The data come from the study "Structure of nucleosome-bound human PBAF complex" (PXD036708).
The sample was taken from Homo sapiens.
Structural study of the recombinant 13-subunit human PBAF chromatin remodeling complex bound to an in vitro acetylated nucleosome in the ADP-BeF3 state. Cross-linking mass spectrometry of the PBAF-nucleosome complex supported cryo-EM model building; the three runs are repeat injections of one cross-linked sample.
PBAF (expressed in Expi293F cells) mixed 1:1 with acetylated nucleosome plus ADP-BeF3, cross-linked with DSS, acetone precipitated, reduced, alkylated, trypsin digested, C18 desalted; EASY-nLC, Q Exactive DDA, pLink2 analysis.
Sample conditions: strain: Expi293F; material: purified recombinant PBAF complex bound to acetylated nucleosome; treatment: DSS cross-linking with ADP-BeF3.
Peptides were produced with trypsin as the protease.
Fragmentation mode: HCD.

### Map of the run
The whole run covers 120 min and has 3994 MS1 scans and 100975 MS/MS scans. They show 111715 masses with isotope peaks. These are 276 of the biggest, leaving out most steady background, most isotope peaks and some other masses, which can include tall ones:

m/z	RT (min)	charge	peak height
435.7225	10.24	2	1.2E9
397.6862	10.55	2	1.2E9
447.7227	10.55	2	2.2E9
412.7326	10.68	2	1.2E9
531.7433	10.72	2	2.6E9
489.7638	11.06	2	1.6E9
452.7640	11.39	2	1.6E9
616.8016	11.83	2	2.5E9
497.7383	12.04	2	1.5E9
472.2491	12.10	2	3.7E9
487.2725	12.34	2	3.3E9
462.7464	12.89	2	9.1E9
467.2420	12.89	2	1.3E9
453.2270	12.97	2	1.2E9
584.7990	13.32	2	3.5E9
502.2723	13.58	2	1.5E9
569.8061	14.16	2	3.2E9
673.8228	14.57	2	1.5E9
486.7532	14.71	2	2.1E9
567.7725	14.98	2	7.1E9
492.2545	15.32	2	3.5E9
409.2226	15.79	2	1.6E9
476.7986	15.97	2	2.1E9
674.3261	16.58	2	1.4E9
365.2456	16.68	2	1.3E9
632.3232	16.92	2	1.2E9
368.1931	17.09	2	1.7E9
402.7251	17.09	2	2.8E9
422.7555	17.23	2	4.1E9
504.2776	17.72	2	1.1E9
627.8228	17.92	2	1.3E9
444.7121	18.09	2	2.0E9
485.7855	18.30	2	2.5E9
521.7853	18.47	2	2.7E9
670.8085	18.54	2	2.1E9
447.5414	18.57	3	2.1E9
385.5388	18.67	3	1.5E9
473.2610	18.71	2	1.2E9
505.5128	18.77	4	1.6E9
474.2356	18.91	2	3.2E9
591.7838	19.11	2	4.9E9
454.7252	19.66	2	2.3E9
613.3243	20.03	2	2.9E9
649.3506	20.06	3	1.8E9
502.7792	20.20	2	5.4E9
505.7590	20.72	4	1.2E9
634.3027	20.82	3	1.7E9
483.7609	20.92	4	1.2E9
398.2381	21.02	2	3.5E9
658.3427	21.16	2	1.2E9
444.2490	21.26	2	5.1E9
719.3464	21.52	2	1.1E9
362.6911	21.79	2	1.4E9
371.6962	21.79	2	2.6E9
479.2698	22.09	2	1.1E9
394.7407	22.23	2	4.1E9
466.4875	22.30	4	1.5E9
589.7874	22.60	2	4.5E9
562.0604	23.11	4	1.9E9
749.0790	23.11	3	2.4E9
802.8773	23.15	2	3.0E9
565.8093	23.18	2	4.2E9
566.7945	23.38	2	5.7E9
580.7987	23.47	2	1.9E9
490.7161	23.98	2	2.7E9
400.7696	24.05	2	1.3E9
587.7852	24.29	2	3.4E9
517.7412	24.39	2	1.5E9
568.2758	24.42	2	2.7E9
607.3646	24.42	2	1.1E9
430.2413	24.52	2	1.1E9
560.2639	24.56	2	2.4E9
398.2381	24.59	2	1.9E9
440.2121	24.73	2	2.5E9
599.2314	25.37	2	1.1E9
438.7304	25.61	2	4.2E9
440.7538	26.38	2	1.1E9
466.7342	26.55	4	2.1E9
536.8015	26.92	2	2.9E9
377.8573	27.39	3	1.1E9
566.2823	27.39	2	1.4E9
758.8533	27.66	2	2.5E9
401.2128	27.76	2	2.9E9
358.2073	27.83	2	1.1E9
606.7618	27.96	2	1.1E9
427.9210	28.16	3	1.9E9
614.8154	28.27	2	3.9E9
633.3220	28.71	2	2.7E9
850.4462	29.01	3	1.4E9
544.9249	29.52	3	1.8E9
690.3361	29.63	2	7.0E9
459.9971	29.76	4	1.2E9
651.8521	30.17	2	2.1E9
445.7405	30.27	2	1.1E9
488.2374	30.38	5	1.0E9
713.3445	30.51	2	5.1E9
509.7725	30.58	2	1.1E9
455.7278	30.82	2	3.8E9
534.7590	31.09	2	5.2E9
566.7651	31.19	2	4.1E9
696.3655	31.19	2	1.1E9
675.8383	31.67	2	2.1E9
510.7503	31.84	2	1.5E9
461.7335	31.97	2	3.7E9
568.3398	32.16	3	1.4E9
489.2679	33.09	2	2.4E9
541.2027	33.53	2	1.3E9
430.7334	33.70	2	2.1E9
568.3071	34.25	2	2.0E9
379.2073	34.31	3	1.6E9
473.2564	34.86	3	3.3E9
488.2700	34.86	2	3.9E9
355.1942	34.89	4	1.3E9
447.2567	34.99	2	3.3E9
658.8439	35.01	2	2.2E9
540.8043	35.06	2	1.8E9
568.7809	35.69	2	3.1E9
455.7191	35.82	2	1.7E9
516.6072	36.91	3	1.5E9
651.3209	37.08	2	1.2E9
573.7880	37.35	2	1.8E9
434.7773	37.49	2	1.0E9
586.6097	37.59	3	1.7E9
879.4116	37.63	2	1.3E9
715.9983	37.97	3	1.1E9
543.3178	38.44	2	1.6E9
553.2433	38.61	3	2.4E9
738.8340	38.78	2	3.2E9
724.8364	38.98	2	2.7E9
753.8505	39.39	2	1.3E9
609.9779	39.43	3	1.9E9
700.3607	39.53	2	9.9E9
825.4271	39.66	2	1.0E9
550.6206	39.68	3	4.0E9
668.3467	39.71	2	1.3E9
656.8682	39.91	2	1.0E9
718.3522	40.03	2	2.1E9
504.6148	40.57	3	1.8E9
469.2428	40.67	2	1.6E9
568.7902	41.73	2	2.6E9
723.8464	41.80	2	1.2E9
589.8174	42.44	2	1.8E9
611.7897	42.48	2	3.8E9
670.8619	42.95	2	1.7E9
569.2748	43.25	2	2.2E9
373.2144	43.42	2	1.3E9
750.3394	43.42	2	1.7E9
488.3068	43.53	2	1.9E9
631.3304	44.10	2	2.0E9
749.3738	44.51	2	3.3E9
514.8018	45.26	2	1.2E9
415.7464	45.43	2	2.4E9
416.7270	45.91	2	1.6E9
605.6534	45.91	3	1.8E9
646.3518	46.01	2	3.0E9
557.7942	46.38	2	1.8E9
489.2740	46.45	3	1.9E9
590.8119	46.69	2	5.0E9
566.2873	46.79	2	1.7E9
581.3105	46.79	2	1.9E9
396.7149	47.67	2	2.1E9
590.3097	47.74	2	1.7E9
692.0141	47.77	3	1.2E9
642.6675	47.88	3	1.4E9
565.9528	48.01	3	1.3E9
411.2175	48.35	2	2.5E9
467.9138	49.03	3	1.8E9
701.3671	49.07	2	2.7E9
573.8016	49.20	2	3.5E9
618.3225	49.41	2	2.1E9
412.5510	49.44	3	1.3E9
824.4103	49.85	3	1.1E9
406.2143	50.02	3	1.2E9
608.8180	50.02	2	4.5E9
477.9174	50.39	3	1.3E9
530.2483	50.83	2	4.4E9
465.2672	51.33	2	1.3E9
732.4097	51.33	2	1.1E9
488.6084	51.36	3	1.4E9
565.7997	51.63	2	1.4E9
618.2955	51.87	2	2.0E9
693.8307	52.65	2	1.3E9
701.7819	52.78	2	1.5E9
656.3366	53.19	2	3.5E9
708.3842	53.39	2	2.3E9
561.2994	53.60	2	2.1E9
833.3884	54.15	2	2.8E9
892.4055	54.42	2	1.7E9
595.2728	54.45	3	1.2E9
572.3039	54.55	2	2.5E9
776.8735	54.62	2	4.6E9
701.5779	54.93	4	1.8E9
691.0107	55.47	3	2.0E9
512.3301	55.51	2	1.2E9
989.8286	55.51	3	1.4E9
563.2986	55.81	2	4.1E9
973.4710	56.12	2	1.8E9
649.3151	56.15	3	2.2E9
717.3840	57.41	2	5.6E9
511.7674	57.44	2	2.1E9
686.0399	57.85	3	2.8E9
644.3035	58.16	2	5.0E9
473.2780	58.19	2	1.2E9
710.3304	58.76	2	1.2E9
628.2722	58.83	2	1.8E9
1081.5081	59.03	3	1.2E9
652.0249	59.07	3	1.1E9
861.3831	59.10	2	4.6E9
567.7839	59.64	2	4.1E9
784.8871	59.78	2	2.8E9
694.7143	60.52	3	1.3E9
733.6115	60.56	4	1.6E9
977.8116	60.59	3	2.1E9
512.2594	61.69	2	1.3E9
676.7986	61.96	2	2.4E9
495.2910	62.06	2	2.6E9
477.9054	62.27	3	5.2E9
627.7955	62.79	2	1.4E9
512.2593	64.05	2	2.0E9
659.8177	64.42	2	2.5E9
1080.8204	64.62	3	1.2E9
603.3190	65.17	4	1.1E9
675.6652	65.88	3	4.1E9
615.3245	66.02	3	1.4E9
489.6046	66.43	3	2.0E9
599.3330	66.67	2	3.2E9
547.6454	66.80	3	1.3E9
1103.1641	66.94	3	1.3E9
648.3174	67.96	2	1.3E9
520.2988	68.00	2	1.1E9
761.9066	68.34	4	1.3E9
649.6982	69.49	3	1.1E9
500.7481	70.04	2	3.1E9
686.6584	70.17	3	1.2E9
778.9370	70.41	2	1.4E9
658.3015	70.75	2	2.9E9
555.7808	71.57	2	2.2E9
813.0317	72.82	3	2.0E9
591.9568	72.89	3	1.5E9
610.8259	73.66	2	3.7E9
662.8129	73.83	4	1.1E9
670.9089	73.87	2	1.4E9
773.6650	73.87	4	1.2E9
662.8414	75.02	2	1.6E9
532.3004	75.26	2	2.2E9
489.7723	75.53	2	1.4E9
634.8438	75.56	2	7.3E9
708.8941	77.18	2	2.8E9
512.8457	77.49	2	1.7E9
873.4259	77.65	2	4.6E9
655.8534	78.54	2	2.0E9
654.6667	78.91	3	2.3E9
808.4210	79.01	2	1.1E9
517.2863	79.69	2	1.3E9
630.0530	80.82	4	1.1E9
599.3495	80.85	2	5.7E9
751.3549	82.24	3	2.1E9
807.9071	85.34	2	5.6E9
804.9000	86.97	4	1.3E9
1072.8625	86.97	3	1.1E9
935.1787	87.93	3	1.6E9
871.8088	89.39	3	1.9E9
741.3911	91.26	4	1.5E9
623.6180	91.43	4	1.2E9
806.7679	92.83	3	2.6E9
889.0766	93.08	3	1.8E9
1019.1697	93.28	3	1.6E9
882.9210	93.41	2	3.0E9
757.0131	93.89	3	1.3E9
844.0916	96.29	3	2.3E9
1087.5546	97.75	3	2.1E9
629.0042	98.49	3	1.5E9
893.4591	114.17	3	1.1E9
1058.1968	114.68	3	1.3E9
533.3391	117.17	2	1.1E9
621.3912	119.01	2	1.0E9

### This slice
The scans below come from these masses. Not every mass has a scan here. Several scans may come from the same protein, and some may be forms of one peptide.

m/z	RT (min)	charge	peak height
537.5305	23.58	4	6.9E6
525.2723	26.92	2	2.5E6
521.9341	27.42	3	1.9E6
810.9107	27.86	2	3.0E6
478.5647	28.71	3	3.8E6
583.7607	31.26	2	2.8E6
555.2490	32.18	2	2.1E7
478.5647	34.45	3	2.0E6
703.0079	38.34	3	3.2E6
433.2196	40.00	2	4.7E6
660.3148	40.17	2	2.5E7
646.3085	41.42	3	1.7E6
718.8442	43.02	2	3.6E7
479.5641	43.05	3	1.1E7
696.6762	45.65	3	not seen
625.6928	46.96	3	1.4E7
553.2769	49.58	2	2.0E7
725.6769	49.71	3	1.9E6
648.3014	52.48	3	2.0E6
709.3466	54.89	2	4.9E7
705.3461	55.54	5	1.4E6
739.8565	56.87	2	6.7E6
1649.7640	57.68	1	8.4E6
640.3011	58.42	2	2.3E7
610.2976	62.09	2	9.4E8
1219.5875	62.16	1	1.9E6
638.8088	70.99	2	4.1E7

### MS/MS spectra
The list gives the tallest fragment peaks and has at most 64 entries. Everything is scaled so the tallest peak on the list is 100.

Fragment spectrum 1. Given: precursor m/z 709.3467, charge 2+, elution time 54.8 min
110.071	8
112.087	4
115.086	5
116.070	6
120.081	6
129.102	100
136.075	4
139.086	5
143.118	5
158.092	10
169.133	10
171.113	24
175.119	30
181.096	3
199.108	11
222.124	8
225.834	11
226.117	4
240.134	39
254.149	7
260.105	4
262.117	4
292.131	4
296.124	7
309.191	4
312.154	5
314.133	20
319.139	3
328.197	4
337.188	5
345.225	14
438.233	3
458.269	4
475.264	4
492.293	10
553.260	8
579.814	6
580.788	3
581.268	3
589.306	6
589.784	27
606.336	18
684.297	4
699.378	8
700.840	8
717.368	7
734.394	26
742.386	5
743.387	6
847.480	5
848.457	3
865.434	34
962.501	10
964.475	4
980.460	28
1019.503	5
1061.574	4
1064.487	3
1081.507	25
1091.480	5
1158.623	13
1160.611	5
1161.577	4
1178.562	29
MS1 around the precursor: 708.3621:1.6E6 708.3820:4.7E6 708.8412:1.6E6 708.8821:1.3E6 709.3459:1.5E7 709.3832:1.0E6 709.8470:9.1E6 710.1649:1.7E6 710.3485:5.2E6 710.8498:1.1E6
ID: (pyro)-EKPTDMQNFGLR
Estimated probability: 0.70
From: SWI/SNF complex subunit SMARCC2 (SMARCC2, Q8TAQ2), if the peptide is right
What each peak is: immonium R-NH3 112.087, immonium F 120.081, int(GL-CO) 143.118, y1-NH3 158.092, int(GL) 171.113, y1 175.119, int(PT-H2O) 181.096, int(PT) 199.108, b2-H2O 222.124, b2 240.134, int(MQ) 260.105, int(NF) 262.117, int(PTD-H2O) 296.124, a3 309.191, int(PTD) 314.133, int(NFG) 319.139, y3-NH3 328.197, b3 337.188, y3 345.225, b4 438.233, y4-NH3 475.264, y4 492.293, b5 553.260, y10-NH3++ 581.268, y5-NH3 589.306, y10++ 589.784, y5 606.336, b6 684.297, precursor-NH3++ 700.840, y6-NH3 717.368, y6 734.394, y7 865.434, y8 980.460, y9-NH3 1064.487, y9 1081.507, y10 1178.562

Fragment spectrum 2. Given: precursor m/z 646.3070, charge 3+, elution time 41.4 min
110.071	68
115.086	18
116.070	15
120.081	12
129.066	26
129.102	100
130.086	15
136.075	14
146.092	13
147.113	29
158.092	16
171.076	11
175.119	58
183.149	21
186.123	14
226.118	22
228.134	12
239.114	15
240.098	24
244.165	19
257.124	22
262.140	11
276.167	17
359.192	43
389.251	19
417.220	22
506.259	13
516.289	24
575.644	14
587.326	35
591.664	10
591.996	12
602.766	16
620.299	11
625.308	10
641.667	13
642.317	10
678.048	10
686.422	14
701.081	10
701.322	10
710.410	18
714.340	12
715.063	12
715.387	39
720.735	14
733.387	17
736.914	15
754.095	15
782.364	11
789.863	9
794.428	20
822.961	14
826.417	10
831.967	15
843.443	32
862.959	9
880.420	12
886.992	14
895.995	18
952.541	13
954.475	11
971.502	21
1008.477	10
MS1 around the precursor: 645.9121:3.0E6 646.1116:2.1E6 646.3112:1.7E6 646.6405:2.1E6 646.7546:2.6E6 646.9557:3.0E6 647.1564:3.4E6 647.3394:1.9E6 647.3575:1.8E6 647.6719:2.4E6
ID: TPQQTSASQQM(ox)LNFPDK
Estimated probability: 0.99
From: SWI/SNF complex subunit SMARCC2 (SMARCC2, Q8TAQ2)
What each peak is: immonium F 120.081, y1-H2O 129.102, y1-NH3 130.086, y1 147.113, y2 262.140, y3 359.192, y4 506.259, y5 620.299, b7 714.340, y6 733.387, y7 880.420, y8 1008.477

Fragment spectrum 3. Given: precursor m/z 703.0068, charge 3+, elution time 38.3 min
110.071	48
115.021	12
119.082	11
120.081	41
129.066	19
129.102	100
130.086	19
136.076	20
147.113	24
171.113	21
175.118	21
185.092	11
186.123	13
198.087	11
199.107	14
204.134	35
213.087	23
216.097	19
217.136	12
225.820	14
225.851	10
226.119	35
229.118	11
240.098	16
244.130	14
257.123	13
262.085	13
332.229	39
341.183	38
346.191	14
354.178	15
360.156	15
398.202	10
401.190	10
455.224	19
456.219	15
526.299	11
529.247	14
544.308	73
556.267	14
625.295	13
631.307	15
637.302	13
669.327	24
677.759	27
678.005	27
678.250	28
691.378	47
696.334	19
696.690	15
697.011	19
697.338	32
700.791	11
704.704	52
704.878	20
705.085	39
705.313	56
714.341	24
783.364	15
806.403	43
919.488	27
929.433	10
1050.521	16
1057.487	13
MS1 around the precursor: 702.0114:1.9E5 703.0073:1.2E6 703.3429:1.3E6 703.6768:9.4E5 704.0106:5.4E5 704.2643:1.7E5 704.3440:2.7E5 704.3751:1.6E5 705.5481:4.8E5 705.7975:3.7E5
Compared with scan 2, the neutral mass is about 170.10 Da heavier. The peaks in common include that scan's b7 and y1. Moved by the same mass: that scan's y7 to 1050.521 (y9 here).
ID: TPQQTSASQQMLN(deam)FPDKGK
Estimated probability: 0.95
Competing matches: PTQQTSASQQMLN(deam)FPDKGK 0.05
From: SWI/SNF complex subunit SMARCC2 (SMARCC2, Q8TAQ2)
What each peak is for the first candidate: immonium F 120.081, y1-H2O 129.102, y1-NH3 130.086, y1 147.113, a2 171.113, int(PD-CO) 185.092, y2-H2O 186.123, int(SQ-H2O) 198.087, b2 199.107, y2 204.134, int(PD) 213.087, int(SQ) 216.097, int(PQ) 226.119, int(LN(deam)) 229.118, int(DK) 244.130, int(QQ) 257.123, y3 332.229, int(PDK) 341.183, y6++ 346.191, int(PQQ) 354.178, int(MLN(deam)) 360.156, int(PDKG) 398.202, b4 455.224, y5-H2O 526.299, y5 544.308, b5 556.267, b6-H2O 625.295, y18+++ 669.327, y6 691.378, b7-H2O 696.334, precursor-H2O+++ 697.011, y12++ 697.338, b7 714.341, b8-H2O 783.364, y7 806.403, y8 919.488, b9 929.433, y9 1050.521, b10 1057.487

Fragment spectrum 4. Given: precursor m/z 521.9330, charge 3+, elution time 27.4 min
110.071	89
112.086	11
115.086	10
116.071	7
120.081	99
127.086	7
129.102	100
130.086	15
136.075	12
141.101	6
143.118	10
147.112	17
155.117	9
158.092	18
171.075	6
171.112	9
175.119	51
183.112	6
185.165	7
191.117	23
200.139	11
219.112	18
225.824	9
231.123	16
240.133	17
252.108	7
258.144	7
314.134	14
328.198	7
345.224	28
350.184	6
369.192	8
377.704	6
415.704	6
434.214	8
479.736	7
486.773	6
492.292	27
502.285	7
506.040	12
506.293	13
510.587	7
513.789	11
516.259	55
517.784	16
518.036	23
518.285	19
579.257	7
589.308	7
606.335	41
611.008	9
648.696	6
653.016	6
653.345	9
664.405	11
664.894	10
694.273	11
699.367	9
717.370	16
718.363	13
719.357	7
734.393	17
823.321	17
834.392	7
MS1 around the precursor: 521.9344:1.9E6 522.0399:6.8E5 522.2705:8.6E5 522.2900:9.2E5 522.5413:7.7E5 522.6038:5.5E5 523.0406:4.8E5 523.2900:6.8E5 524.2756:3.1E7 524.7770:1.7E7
ID: KEKPTDMQNFGLR
Estimated probability: 0.99
From: SWI/SNF complex subunit SMARCC2 (SMARCC2, Q8TAQ2)
What each peak is: immonium R-NH3 112.086, immonium F 120.081, y1-NH3 158.092, y1 175.119, b2-H2O 240.133, b2 258.144, int(PTD) 314.134, y3-NH3 328.198, y3 345.224, b6++ 350.184, b7++ 415.704, b8++ 479.736, y4 492.292, precursor-NH3+++ 516.259, y5-NH3 589.308, y5 606.335, b6 699.367, y6-NH3 717.370, y6 734.393

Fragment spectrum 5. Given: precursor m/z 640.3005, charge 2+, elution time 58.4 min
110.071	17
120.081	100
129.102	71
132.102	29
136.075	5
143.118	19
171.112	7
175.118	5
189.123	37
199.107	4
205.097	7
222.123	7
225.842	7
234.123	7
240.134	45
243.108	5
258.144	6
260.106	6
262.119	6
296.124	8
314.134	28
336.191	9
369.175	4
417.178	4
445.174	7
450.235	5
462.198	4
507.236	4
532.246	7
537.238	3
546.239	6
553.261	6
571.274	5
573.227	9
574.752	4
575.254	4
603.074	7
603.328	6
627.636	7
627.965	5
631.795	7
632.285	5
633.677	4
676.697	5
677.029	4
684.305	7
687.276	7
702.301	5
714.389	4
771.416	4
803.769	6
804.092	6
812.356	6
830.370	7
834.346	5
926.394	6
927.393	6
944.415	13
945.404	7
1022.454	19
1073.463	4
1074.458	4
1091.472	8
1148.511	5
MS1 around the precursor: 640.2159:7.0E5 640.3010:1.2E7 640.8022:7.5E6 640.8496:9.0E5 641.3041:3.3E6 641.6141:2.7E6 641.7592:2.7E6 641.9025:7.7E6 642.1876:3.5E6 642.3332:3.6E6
ID: EKPTDMQNFGL
Estimated probability: 0.99
From: SWI/SNF complex subunit SMARCC2 (SMARCC2, Q8TAQ2)
What each peak is: immonium F 120.081, y1 132.102, y2-H2O 171.112, y2 189.123, int(PT) 199.107, int(FG) 205.097, int(NF-CO) 234.123, b2-H2O 240.134, int(QN) 243.108, b2 258.144, int(MQ) 260.106, int(NF) 262.119, int(PTD-H2O) 296.124, int(PTD) 314.134, y3 336.191, int(PTDM) 445.174, y4 450.235, b9-H2O++ 537.238, b9++ 546.239, b5-H2O 553.261, b5 571.274, b10++ 574.752, b10++ 13C 575.254, precursor-NH3++ 631.795, b6-H2O 684.305, int(PTDMQN) 687.276, b6 702.301, b7-H2O 812.356, b7 830.370, b8-H2O 926.394, b8-NH3 927.393, b8 944.415, y9 1022.454, b9-H2O 1073.463, b9-NH3 1074.458, b9 1091.472, b10 1148.511

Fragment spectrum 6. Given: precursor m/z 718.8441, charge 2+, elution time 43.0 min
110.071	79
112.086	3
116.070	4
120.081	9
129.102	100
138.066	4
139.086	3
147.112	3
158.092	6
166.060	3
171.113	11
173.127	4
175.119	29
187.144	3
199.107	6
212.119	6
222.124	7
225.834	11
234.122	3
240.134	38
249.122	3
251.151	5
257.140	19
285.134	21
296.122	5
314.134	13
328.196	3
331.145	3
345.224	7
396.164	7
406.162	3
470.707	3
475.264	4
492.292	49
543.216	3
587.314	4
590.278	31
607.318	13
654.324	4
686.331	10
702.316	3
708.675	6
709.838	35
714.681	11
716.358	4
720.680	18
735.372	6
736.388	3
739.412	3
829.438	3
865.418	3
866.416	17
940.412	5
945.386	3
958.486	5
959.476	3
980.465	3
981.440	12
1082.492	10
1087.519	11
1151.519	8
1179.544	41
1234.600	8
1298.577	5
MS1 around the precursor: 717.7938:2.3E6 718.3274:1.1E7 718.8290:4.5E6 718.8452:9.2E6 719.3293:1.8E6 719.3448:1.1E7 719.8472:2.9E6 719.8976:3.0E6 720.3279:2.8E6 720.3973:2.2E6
Relative to scan 4, this peptide measures about 127.10 Da lighter. Recurring here: scan 4's y1, y3 and y4.
ID: EKPTDMQN(deam)FGLR
Estimated probability: 0.99
From: SWI/SNF complex subunit SMARCC2 (SMARCC2, Q8TAQ2)
What each peak is: immonium R-NH3 112.086, immonium F 120.081, y1-NH3 158.092, int(GL) 171.113, y1 175.119, int(PT) 199.107, b2-H2O 240.134, int(PTD-H2O) 296.122, int(PTD) 314.134, y3-NH3 328.196, y3 345.224, y4-NH3 475.264, y4 492.292, y10++ 590.278, y5 607.318, y11++ 654.324, b6 702.316, precursor-H2O++ 709.838, y6 735.372, y7 866.416, y8 981.440, y9 1082.492, y10 1179.544

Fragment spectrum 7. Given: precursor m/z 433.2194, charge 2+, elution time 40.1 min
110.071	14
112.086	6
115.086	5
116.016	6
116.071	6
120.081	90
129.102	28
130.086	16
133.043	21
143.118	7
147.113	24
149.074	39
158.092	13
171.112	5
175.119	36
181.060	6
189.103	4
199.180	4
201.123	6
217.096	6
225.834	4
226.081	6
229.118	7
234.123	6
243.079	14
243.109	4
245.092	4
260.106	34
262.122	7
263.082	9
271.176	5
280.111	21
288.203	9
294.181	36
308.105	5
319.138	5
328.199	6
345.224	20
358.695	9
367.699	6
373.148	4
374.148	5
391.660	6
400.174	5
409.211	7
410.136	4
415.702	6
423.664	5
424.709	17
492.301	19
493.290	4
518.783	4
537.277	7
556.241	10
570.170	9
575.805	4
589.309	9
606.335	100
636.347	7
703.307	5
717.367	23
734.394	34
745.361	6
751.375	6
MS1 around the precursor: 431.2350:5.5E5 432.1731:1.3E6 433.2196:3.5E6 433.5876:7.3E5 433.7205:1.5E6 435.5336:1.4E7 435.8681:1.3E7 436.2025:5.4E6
Compared with scan 4, this peptide measures about 698.35 Da lighter. Recurring here: that scan's y1, y3, y5 and y6.
ID: MQNFGLR
Estimated probability: 0.99
From: SWI/SNF complex subunit SMARCC2 (SMARCC2, Q8TAQ2)
What each peak is: immonium R-NH3 112.086, immonium F 120.081, int(GL-CO) 143.118, y1-NH3 158.092, int(GL) 171.112, y1 175.119, b2-NH3 243.079, int(QN) 243.109, b2 260.106, y2-NH3 271.176, y2 288.203, int(NFG) 319.138, y3-NH3 328.199, y3 345.224, y6++ 367.699, b3 374.148, precursor-NH3++ 424.709, y5-NH3 589.309, y5 606.335, y6-NH3 717.367, y6 734.394

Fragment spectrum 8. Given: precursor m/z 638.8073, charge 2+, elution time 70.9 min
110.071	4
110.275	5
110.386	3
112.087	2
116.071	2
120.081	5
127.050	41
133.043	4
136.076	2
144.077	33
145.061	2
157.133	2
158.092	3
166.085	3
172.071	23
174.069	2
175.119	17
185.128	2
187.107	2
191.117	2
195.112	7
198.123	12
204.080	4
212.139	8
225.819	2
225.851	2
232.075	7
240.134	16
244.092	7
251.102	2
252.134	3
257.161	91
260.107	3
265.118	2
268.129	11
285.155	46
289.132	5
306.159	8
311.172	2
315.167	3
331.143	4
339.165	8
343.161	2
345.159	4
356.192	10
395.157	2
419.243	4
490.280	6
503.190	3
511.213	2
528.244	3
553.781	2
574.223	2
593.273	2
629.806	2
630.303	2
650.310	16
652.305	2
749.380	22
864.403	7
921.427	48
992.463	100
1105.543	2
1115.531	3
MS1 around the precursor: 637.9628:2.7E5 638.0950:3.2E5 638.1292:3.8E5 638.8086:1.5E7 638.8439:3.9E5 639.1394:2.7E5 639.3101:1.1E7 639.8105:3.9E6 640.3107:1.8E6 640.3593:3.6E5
ID: (cam)-NLAGDVC(cam)AIMR
Estimated probability: 0.75
From: SWI/SNF complex subunit SMARCC2 (SMARCC2, Q8TAQ2), if the peptide is right
What each peak is: immonium R-NH3 112.087, immonium C(cam) 133.043, a1 144.077, int(LA-CO) 157.133, y1-NH3 158.092, b1 172.071, y1 175.119, int(LA) 185.128, int(C(cam)A-CO) 204.080, int(C(cam)A) 232.075, int(AGD) 244.092, a2 257.161, int(VC(cam)) 260.107, b2-NH3 268.129, b2 285.155, y2-NH3 289.132, y2 306.159, int(VC(cam)A) 331.143, b3-NH3 339.165, int(AGDV) 343.161, int(C(cam)AI) 345.159, b3 356.192, y3 419.243, y4 490.280, b5-NH3 511.213, b5 528.244, precursor-H2O++ 629.806, precursor-NH3++ 630.303, y5 650.310, y6 749.380, y7 864.403, y8 921.427, y9 992.463, y10 1105.543

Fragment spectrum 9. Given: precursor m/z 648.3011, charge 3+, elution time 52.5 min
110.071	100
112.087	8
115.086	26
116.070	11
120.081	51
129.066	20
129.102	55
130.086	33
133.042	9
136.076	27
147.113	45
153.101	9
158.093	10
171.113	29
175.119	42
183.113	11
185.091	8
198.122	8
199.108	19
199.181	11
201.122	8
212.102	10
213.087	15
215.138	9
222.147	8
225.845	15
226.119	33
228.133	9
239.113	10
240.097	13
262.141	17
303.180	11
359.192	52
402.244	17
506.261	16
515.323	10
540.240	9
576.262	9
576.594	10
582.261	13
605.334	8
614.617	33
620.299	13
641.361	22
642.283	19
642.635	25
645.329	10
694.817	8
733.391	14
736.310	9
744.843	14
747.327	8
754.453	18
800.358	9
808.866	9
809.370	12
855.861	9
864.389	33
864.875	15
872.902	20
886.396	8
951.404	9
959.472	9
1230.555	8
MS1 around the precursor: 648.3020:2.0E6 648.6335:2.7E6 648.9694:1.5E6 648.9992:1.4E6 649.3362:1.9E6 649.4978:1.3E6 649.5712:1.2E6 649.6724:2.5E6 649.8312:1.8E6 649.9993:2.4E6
ID: no reliable match

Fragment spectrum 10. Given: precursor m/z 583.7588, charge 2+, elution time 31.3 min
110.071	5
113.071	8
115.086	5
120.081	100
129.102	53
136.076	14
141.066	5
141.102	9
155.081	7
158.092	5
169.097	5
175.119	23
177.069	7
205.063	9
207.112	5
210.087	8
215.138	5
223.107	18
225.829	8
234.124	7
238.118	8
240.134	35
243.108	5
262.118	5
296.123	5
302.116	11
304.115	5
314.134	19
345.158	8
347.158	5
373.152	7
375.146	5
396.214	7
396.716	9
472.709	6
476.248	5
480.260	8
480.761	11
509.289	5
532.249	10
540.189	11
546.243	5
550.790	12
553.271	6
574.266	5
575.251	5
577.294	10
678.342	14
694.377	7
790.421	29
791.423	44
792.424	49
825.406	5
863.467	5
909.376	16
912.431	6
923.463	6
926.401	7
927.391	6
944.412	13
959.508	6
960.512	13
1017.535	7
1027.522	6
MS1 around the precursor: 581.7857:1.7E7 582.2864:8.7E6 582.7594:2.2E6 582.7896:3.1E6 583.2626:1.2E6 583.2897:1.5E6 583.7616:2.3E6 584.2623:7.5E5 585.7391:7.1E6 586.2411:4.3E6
ID: EKPTDMQNFG
Estimated probability: 0.45
From: SWI/SNF complex subunit SMARCC2 (SMARCC2, Q8TAQ2), if the peptide is right
What each peak is: immonium F 120.081, y2 223.107, b2-H2O 240.134, int(PTD-H2O) 296.123, int(PTD) 314.134, b8++ 472.709, b9++ 546.243, precursor-NH3++ 575.251, y8 909.376, b8-H2O 926.401, b8-NH3 927.391, b8 944.412

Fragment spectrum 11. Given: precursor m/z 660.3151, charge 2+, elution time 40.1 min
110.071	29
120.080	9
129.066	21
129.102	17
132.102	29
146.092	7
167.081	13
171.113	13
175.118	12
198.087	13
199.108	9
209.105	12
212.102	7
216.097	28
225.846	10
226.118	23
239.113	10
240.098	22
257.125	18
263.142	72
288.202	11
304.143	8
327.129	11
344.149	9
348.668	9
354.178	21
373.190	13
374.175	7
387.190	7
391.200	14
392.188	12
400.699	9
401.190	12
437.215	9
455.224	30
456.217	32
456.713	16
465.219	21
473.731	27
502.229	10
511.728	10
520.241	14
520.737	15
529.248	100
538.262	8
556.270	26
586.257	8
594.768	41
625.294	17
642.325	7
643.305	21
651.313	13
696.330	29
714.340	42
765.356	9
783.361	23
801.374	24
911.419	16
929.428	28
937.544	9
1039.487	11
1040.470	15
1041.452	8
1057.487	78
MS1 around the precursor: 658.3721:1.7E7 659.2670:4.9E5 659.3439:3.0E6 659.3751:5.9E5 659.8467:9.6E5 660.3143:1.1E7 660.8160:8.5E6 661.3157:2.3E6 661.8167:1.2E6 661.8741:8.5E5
Against scan 2, the neutral mass is about 617.28 Da lighter. The peaks in common include that scan's b7. Shifted by that mass: that scan's y7 to 263.142 (y2 here), y8 to 391.200 (y3 here).
ID: TPQQTSASQQML
Estimated probability: 0.90
Competing matches: PTQQTSASQQML 0.10
From: SWI/SNF complex subunit SMARCC2 (SMARCC2, Q8TAQ2)
What each peak is for the first candidate: y1 132.102, a2 171.113, int(SQ-H2O) 198.087, b2 199.108, int(SQ) 216.097, int(PQ) 226.118, int(QQ) 257.125, y2 263.142, int(PQQ) 354.178, y3-H2O 373.190, y3-NH3 374.175, y3 391.200, b4-H2O 437.215, b4 455.224, y4-NH3 502.229, b5-H2O 538.262, b5 556.270, b6-H2O 625.294, b6 643.305, precursor-H2O++ 651.313, b7-H2O 696.330, b7 714.340, b8-H2O 783.361, b8 801.374, b9-H2O 911.419, b9 929.428, b10-H2O 1039.487, b10-NH3 1040.470, b10 1057.487

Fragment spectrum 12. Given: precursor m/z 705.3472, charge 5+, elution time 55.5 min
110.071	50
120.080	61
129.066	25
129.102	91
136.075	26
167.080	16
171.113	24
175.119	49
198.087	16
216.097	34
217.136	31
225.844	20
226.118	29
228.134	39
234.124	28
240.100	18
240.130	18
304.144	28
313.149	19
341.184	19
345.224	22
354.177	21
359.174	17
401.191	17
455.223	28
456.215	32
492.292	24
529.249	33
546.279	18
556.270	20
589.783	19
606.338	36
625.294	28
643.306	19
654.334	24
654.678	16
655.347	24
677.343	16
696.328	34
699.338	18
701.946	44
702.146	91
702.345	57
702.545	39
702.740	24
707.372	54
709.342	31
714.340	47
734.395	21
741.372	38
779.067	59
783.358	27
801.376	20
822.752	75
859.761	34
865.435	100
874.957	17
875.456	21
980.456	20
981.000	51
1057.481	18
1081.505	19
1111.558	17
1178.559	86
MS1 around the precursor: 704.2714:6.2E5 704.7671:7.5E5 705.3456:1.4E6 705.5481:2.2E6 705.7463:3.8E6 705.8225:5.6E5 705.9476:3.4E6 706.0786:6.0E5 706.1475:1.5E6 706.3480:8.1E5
Against scan 4, this peptide measures about 1958.92 Da heavier. Recurring here: that scan's y1, y3, y4, y5 and y6.
ID: TPQQTSASQQMLNFPDKGKEKPTDMQNFGLR
Estimated probability: 0.95
From: SWI/SNF complex subunit SMARCC2 (SMARCC2, Q8TAQ2)
What each peak is: immonium F 120.080, a2 171.113, y1 175.119, int(SQ-H2O) 198.087, int(SQ) 216.097, int(PQ) 226.118, int(LN) 228.134, int(PDK) 341.184, y3 345.224, int(PQQ) 354.177, int(MLN) 359.174, b4 455.223, y4 492.292, b5 556.270, y10++ 589.783, y5 606.338, b6-H2O 625.294, b6 643.306, y17+++ 654.334, b7-H2O 696.328, precursor-NH3^5 701.946, precursor-NH3^5 13C 702.146, precursor-NH3^5 13C2 702.345, precursor-NH3^5 13C3 702.545, y12-H2O++ 709.342, b7 714.340, y6 734.395, y19+++ 741.372, y20+++ 779.067, b8-H2O 783.358, b8 801.376, y21+++ 822.752, y7 865.435, y15++ 874.957, y15++ 13C 875.456, y8 980.456, y17++ 981.000, b10 1057.481, y9 1081.505, y19++ 1111.558, y10 1178.559

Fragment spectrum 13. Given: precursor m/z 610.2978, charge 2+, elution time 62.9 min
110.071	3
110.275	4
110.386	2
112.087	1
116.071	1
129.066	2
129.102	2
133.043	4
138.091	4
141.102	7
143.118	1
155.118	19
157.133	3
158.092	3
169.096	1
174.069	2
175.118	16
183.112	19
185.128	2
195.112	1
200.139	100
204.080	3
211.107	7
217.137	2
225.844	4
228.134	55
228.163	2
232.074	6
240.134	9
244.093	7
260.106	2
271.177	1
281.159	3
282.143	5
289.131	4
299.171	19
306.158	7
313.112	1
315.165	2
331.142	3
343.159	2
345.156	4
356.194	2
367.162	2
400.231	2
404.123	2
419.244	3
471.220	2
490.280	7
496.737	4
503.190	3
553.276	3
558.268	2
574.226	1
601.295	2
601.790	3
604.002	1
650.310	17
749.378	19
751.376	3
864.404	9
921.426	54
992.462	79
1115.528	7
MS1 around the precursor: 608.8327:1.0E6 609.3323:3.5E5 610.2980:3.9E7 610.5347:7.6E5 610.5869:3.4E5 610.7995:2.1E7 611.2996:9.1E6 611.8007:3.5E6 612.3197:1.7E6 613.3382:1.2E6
ID: NLAGDVC(cam)AIMR
Estimated probability: 0.99
From: SWI/SNF complex subunit SMARCC2 (SMARCC2, Q8TAQ2)
What each peak is: immonium R-NH3 112.087, int(AG) 129.066, immonium C(cam) 133.043, int(LA-CO) 157.133, y1-NH3 158.092, y1 175.118, int(LA) 185.128, a2 200.139, int(C(cam)A-CO) 204.080, b2-NH3 211.107, b2 228.134, int(C(cam)A) 232.074, int(AGD) 244.093, int(VC(cam)) 260.106, a3 271.177, b3-H2O 281.159, b3-NH3 282.143, y2-NH3 289.131, b3 299.171, y2 306.158, int(VC(cam)A) 331.142, int(AGDV) 343.159, int(C(cam)AI) 345.156, b4 356.194, y3 419.244, b5 471.220, y4 490.280, y9++ 496.737, y10++ 553.276, precursor-H2O++ 601.295, precursor-NH3++ 601.790, y5 650.310, y6 749.378, y7 864.404, y8 921.426, y9 992.462

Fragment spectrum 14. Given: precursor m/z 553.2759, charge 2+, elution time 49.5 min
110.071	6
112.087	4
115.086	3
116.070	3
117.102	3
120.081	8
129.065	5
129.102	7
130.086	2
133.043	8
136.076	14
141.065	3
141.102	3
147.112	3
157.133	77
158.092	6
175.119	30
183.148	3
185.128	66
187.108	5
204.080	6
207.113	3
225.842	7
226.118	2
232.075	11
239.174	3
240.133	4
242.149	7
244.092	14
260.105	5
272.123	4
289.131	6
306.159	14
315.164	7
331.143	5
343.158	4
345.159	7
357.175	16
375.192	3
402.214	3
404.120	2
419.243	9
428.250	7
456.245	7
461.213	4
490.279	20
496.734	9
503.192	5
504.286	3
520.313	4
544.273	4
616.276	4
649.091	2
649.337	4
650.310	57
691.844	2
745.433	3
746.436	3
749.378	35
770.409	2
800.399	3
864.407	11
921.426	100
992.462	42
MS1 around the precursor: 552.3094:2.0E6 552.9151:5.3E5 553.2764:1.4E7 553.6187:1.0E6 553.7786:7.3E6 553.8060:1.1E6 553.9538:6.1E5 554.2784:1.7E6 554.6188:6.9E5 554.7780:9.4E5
Relative to scan 13, the neutral mass is about 114.04 Da lighter. The peaks in common include scan 13's y3, y4, y5, y6, y7, y8, y9 and y9++. Moved by the same mass: scan 13's b3 to 185.128 (b2 here), b4 to 242.149 (b3 here), b5 to 357.175 (b4 here).
ID: LAGDVC(cam)AIMR
Estimated probability: 0.99
From: SWI/SNF complex subunit SMARCC2 (SMARCC2, Q8TAQ2)
What each peak is: immonium R-NH3 112.087, int(AG) 129.065, immonium C(cam) 133.043, a2 157.133, y1-NH3 158.092, y1 175.119, b2 185.128, int(C(cam)A-CO) 204.080, int(C(cam)A) 232.075, b3 242.149, int(AGD) 244.092, int(VC(cam)) 260.105, int(GDV) 272.123, y2-NH3 289.131, y2 306.159, int(VC(cam)A) 331.143, int(AGDV) 343.158, int(C(cam)AI) 345.159, b4 357.175, y6++ 375.192, y3-NH3 402.214, y3 419.243, a5 428.250, b5 456.245, y8++ 461.213, y4 490.279, y9++ 496.734, precursor-H2O++ 544.273, b6 616.276, y5 650.310, y6 749.378, b8 800.399, y7 864.407, y8 921.426, y9 992.462

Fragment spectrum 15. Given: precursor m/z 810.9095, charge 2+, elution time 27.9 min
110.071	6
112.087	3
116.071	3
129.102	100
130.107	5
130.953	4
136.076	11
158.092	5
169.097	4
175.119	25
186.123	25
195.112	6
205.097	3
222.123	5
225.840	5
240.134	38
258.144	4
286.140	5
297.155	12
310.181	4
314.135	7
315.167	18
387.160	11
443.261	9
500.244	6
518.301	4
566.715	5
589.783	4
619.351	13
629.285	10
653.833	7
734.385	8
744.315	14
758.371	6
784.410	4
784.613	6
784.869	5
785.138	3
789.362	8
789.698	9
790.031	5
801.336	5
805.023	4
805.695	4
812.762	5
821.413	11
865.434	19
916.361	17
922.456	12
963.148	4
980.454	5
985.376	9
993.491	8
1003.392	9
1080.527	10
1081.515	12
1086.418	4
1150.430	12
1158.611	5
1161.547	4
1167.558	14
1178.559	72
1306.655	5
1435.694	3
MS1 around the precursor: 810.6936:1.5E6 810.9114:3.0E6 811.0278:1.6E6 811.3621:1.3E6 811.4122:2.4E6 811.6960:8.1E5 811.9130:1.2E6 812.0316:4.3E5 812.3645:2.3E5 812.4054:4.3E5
Relative to scan 4, the neutral mass is about 57.03 Da heavier. Shared peaks include scan 4's y1 and y6. Shifted by that mass: scan 4's b2 to 315.167 (b3 here).
ID: GKEKPTDMQNFGLR
Estimated probability: 0.99
From: SWI/SNF complex subunit SMARCC2 (SMARCC2, Q8TAQ2)
What each peak is: immonium R-NH3 112.087, y1-NH3 158.092, b2-NH3 169.097, y1 175.119, b2 186.123, b3-H2O 297.155, int(PTD) 314.135, b3 315.167, b4 443.261, y10++ 589.783, y11++ 653.833, y6 734.385, y7 865.434, y8 980.454, y9 1081.515, y10 1178.559, y11 1306.655, y12 1435.694
Further peaks fit a co-eluting peptide: RDDIEDGDSM(ox)ISSATSDTGSAKR, 3+, precursor 810.69. Ions: b3 387.160, b4 500.244, y5 518.301, y6 619.351, b5 629.285, b6 744.315, b7 801.336, y8 821.413, b8 916.361, y9 922.456, y10 993.491, b9 1003.392, y11 1080.527, b10 1150.430, y12 1167.558

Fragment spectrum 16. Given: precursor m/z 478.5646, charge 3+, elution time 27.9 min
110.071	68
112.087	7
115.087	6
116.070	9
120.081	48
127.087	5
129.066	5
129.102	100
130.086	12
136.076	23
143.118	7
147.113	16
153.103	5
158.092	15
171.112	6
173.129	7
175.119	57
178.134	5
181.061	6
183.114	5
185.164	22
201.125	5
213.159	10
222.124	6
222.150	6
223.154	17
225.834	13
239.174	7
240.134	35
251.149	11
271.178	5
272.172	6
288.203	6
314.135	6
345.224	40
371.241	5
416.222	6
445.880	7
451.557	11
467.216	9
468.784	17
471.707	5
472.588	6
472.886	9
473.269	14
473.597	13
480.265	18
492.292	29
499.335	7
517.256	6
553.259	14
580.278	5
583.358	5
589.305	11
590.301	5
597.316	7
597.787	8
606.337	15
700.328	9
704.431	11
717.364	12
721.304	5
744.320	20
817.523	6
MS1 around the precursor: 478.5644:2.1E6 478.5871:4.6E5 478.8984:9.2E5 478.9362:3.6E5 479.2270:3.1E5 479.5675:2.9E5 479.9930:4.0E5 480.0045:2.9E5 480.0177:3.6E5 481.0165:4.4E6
Against scan 6, the neutral mass is about 3.00 Da lighter. The peaks in common include that scan's y1, y3 and y4.
ID: (pyro)-EKPTDM(ox)QNFGLR
Estimated probability: 0.70
From: SWI/SNF complex subunit SMARCC2 (SMARCC2, Q8TAQ2), if the peptide is right
What each peak is: immonium R-NH3 112.087, immonium F 120.081, y1-NH3 158.092, y1 175.119, b2-H2O 222.124, b2 240.134, y2-NH3 271.178, y2 288.203, int(PTD) 314.135, y3 345.224, b8++ 471.707, precursor-NH3+++ 472.886, y4 492.292, b5 553.259, y5-NH3 589.305, y10++ 597.787, y5 606.337, y6-NH3 717.364

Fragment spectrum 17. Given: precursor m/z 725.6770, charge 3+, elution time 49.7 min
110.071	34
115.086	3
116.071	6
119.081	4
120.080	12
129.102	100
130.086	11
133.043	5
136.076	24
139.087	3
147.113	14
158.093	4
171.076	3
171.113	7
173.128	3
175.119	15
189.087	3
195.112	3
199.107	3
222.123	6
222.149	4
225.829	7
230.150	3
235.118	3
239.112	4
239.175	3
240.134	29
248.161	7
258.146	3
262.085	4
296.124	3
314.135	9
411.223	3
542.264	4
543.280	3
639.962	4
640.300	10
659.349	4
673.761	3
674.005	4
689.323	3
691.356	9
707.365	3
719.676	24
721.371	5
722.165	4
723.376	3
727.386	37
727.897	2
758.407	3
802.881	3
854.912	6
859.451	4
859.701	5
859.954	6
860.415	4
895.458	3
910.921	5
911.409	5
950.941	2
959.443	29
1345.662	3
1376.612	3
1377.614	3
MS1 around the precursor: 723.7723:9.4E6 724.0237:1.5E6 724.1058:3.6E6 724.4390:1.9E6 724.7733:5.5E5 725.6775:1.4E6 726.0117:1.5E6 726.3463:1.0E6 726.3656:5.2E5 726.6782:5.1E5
ID: EKPTDMQNFGLRTDMYTK
Estimated probability: 0.90
From: SWI/SNF complex subunit SMARCC2 (SMARCC2, Q8TAQ2)
What each peak is: y2-NH3++ 116.071, immonium F 120.080, y1-H2O 129.102, y1-NH3 130.086, immonium Y 136.076, y1 147.113, a2 230.150, b2-H2O 240.134, y2 248.161, b2 258.146, int(PTD-H2O) 296.124, int(PTD) 314.135, y3 411.223, y4 542.264, y16+++ 639.962, y16+++ 13C 640.300, precursor-H2O+++ 719.676, y13++ 802.881, y15++ 910.921, y16-NH3++ 950.941, y16++ 959.443, y11 1345.662

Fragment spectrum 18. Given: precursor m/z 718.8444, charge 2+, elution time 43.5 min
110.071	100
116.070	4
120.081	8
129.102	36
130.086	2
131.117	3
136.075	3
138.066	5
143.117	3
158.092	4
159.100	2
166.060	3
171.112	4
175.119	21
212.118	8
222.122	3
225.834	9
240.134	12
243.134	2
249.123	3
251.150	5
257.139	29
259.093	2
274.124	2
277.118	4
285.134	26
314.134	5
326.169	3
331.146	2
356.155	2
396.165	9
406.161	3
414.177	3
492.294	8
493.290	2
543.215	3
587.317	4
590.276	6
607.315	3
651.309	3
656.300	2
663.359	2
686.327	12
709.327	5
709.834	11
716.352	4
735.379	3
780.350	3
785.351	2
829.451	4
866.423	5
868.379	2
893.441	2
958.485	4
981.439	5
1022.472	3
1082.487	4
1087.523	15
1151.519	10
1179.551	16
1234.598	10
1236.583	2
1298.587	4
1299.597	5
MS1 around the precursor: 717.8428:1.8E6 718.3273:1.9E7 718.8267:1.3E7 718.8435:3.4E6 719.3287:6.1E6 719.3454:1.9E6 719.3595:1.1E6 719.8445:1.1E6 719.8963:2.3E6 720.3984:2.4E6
The same precursor as scan 6. Shared peaks include scan 6's y4, y5, y6, y7, y8, y9, y10 and y10++.
ID: EKPTDMQN(deam)FGLR
Estimated probability: 0.95
From: SWI/SNF complex subunit SMARCC2 (SMARCC2, Q8TAQ2)
What each peak is: immonium F 120.081, y1-NH3 158.092, y1 175.119, b2-H2O 240.134, int(PTD) 314.134, y4 492.294, y10++ 590.276, y5 607.315, precursor-H2O++ 709.834, y6 735.379, y7 866.423, y8 981.439, y9 1082.487, y10 1179.551

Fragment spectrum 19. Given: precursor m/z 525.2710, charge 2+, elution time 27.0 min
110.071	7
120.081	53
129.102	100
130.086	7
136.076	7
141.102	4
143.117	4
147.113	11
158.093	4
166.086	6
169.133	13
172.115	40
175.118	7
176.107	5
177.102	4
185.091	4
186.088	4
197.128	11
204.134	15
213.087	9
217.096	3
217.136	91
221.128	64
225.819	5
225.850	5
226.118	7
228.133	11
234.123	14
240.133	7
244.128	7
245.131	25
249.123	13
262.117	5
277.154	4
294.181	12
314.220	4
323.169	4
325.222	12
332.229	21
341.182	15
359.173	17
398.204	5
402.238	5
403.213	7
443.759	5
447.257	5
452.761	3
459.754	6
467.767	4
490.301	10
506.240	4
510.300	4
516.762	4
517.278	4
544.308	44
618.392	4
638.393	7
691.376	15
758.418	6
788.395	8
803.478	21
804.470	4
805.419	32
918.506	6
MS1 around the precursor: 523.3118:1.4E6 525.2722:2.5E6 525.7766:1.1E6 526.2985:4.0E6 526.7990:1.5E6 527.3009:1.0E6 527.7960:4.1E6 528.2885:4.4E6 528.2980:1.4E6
Compared with scan 3, the neutral mass is about 1057.47 Da lighter. The peaks in common include scan 3's y1, y2, y3, y5 and y6.
ID: MLNFPDKGK
Estimated probability: 0.90
From: SWI/SNF complex subunit SMARCC2 (SMARCC2, Q8TAQ2)
What each peak is: immonium F 120.081, y1-H2O 129.102, y1-NH3 130.086, y1 147.113, int(PD-CO) 185.091, y2 204.134, int(PD) 213.087, a2 217.136, int(LN) 228.133, int(NF-CO) 234.123, int(DK) 244.128, b2 245.131, int(NF) 262.117, y3-H2O 314.220, y3 332.229, int(PDK) 341.182, b3 359.173, int(PDKG) 398.204, y7++ 403.213, y4 447.257, y8++ 459.754, b4 506.240, precursor-NH3++ 516.762, y5 544.308, y6 691.376, y7-NH3 788.395, y7 805.419, y8 918.506

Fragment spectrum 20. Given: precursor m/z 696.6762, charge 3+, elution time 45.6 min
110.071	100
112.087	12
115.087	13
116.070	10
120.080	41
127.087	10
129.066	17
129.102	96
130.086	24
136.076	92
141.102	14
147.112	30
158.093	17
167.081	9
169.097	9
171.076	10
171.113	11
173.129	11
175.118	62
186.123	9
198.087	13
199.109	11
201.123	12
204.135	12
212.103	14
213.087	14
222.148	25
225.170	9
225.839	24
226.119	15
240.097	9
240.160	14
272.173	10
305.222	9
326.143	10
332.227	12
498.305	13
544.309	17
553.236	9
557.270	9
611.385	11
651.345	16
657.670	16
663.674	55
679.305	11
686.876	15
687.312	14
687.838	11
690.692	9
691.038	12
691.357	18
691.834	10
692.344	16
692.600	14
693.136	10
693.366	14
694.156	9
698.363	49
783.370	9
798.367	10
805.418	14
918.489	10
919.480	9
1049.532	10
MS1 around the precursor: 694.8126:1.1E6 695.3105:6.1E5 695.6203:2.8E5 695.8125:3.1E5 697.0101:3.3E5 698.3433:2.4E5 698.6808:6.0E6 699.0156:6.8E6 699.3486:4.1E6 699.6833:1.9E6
Against scan 3, this peptide measures about 18.99 Da lighter. The peaks in common include that scan's b2, y1, y2, y3 and y5. Moved by the same mass, divided by the ion's charge: scan 3's y12++ to 687.838.
ID: TPQQTSAS(-h2o)QQMLNFPDKGK
Estimated probability: 0.55
Competing matches: TPQQT(-h2o)SASQQMLNFPDKGK 0.15; TPQQTS(-h2o)ASQQMLNFPDKGK 0.10
From: SWI/SNF complex subunit SMARCC2 (SMARCC2, Q8TAQ2)
What each peak is for the first candidate: immonium F 120.080, y1-H2O 129.102, y1-NH3 130.086, y1 147.112, a2 171.113, y2-H2O 186.123, b2 199.109, y2 204.135, y3 332.227, y5 544.309, y12++ 687.838, b8 783.370, y7 805.418, y8 918.489, y9 1049.532

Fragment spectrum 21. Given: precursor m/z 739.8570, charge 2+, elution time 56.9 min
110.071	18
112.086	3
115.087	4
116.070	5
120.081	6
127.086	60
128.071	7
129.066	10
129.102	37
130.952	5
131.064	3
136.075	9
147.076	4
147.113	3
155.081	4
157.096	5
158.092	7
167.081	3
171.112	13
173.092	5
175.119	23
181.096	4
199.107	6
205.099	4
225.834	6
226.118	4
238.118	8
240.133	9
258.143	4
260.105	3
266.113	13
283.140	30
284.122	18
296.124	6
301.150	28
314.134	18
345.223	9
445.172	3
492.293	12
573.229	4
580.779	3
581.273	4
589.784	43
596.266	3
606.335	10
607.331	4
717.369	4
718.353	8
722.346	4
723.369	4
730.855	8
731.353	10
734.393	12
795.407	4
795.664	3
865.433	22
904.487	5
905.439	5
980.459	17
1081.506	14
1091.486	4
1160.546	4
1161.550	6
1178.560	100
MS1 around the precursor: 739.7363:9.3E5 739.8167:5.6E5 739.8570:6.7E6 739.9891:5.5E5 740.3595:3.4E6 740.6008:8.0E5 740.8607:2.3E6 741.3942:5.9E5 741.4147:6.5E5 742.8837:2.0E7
Against scan 6, this peptide measures about 42.03 Da heavier. Shared peaks include that scan's y1, y3 and y4.
ID: EK(carb)PTDMQNFGLR
Estimated probability: 0.70
Competing matches: (carb)-EKPTDMQNFGLR 0.20
From: SWI/SNF complex subunit SMARCC2 (SMARCC2, Q8TAQ2)
What each peak is for the first candidate: immonium R-NH3 112.086, immonium F 120.081, y1-NH3 158.092, int(GL) 171.112, y1 175.119, int(PT-H2O) 181.096, int(PT) 199.107, int(FG) 205.099, int(MQ) 260.105, b2-H2O 283.140, b2-NH3 284.122, int(PTD-H2O) 296.124, b2 301.150, int(PTD) 314.134, y3 345.223, int(PTDM) 445.172, y4 492.293, int(PTDMQ) 573.229, y10-H2O++ 580.779, y10-NH3++ 581.273, y10++ 589.784, y5 606.335, y6-NH3 717.369, precursor-H2O++ 730.855, precursor-H2O++ 13C 731.353, y6 734.393, y7 865.433, y8 980.459, y9 1081.506, y10-H2O 1160.546, y10 1178.560

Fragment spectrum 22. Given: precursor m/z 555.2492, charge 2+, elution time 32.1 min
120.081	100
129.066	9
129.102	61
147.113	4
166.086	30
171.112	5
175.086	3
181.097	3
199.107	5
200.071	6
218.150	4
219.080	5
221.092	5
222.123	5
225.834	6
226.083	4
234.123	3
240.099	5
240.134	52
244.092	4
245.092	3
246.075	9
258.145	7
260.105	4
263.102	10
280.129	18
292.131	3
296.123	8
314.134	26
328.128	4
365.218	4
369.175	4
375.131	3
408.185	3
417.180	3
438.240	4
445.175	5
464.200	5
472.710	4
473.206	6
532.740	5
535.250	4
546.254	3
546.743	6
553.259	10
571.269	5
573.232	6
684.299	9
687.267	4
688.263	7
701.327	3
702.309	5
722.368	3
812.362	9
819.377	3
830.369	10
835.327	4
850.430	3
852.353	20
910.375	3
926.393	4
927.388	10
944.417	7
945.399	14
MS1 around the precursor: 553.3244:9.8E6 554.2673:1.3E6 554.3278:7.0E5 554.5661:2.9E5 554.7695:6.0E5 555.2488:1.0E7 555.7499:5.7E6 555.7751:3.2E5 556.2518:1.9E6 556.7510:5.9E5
Against scan 5, the neutral mass is about 170.10 Da lighter. Recurring here: scan 5's b2, b5, b6, b7 and b8. Shifted by that mass: scan 5's y3 to 166.086 (y1 here), y4 to 280.129 (y2 here), y9 to 852.353 (y7 here).
ID: EKPTDMQNF
Estimated probability: 0.99
From: SWI/SNF complex subunit SMARCC2 (SMARCC2, Q8TAQ2)
What each peak is: immonium F 120.081, y1 166.086, int(PT-CO) 171.112, int(PT-H2O) 181.097, int(PT) 199.107, b2-H2O 240.134, b2 258.145, int(MQ) 260.105, y2-NH3 263.102, y2 280.129, int(PTD-H2O) 296.123, int(PTD) 314.134, int(DMQ) 375.131, y3 408.185, int(PTDM) 445.175, b8-NH3++ 464.200, b8++ 472.710, b5-H2O 553.259, b5 571.269, int(PTDMQ) 573.232, b6-H2O 684.299, b6 702.309, b7-H2O 812.362, b7 830.369, y7-NH3 835.327, y7 852.353, b8-H2O 926.393, b8-NH3 927.388, b8 944.417

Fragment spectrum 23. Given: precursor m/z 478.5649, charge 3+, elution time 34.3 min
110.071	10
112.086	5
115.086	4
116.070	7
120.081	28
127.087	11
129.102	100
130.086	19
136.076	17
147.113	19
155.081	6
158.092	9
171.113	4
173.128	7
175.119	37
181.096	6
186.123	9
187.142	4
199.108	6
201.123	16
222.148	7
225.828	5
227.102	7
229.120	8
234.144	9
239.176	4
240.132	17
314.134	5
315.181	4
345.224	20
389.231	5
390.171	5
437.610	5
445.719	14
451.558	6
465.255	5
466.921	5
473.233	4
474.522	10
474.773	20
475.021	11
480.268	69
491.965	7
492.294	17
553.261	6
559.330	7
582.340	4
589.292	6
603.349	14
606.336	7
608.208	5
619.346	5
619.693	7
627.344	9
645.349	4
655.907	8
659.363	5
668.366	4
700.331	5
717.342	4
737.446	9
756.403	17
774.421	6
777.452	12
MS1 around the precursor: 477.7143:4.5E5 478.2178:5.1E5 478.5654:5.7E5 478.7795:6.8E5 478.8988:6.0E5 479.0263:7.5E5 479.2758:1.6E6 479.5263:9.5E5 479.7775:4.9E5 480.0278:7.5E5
Compared with scan 6, the neutral mass is about 3.00 Da lighter. Shared peaks include scan 6's y1, y3 and y4.
ID: (pyro)-EKPTDM(ox)QNFGLR
Estimated probability: 0.60
From: SWI/SNF complex subunit SMARCC2 (SMARCC2, Q8TAQ2), if the peptide is right
What each peak is: immonium R-NH3 112.086, immonium F 120.081, y1-NH3 158.092, y1 175.119, b2 240.132, y3 345.224, y4 492.294, b5 553.261, y5 606.336, precursor++ 717.342

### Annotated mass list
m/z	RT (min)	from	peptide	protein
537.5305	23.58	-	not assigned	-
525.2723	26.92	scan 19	MLNFPDKGK	SMARCC2
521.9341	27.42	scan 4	KEKPTDMQNFGLR	SMARCC2
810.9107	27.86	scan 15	GKEKPTDMQNFGLR	SMARCC2
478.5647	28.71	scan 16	(pyro)-EKPTDM(ox)QNFGLR (uncertain)	SMARCC2, if the peptide is right
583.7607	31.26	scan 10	EKPTDMQNFG (only a guess)	SMARCC2, if the peptide is right
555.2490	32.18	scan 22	EKPTDMQNF	SMARCC2
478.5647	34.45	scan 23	(pyro)-EKPTDM(ox)QNFGLR (uncertain)	SMARCC2, if the peptide is right
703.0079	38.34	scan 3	TPQQTSASQQMLN(deam)FPDKGK	SMARCC2
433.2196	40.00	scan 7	MQNFGLR	SMARCC2
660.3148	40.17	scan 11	TPQQTSASQQML	SMARCC2
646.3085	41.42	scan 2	TPQQTSASQQM(ox)LNFPDK	SMARCC2
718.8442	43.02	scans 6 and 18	EKPTDMQN(deam)FGLR	SMARCC2
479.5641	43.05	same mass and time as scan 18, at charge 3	EKPTDMQN(deam)FGLR	SMARCC2
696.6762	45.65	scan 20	TPQQTSAS(-h2o)QQMLNFPDKGK (site uncertain)	SMARCC2
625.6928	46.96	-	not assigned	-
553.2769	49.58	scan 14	LAGDVC(cam)AIMR	SMARCC2
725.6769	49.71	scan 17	EKPTDMQNFGLRTDMYTK	SMARCC2
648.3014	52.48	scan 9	not assigned	-
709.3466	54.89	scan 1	(pyro)-EKPTDMQNFGLR (uncertain)	SMARCC2, if the peptide is right
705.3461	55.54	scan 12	TPQQTSASQQMLNFPDKGKEKPTDMQNFGLR	SMARCC2
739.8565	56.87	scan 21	EK(carb)PTDMQNFGLR (site uncertain)	SMARCC2
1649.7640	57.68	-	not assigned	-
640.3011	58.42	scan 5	EKPTDMQNFGL	SMARCC2
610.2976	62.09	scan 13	NLAGDVC(cam)AIMR	SMARCC2
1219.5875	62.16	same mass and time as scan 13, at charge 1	NLAGDVC(cam)AIMR	SMARCC2
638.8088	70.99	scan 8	(cam)-NLAGDVC(cam)AIMR (uncertain)	SMARCC2, if the peptide is right

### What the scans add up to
- Scans 2, 3, 4, 5, 6, 7, 11, 12, 13, 14, 15, 17, 18, 19, 20, 21 and 22: 14 peptides of SWI/SNF complex subunit SMARCC2 (SMARCC2, Q8TAQ2). These scans cover residues 489-499 and 548-584 of its 1214 residues. Scans 1, 8, 10, 16 and 23 may belong here too.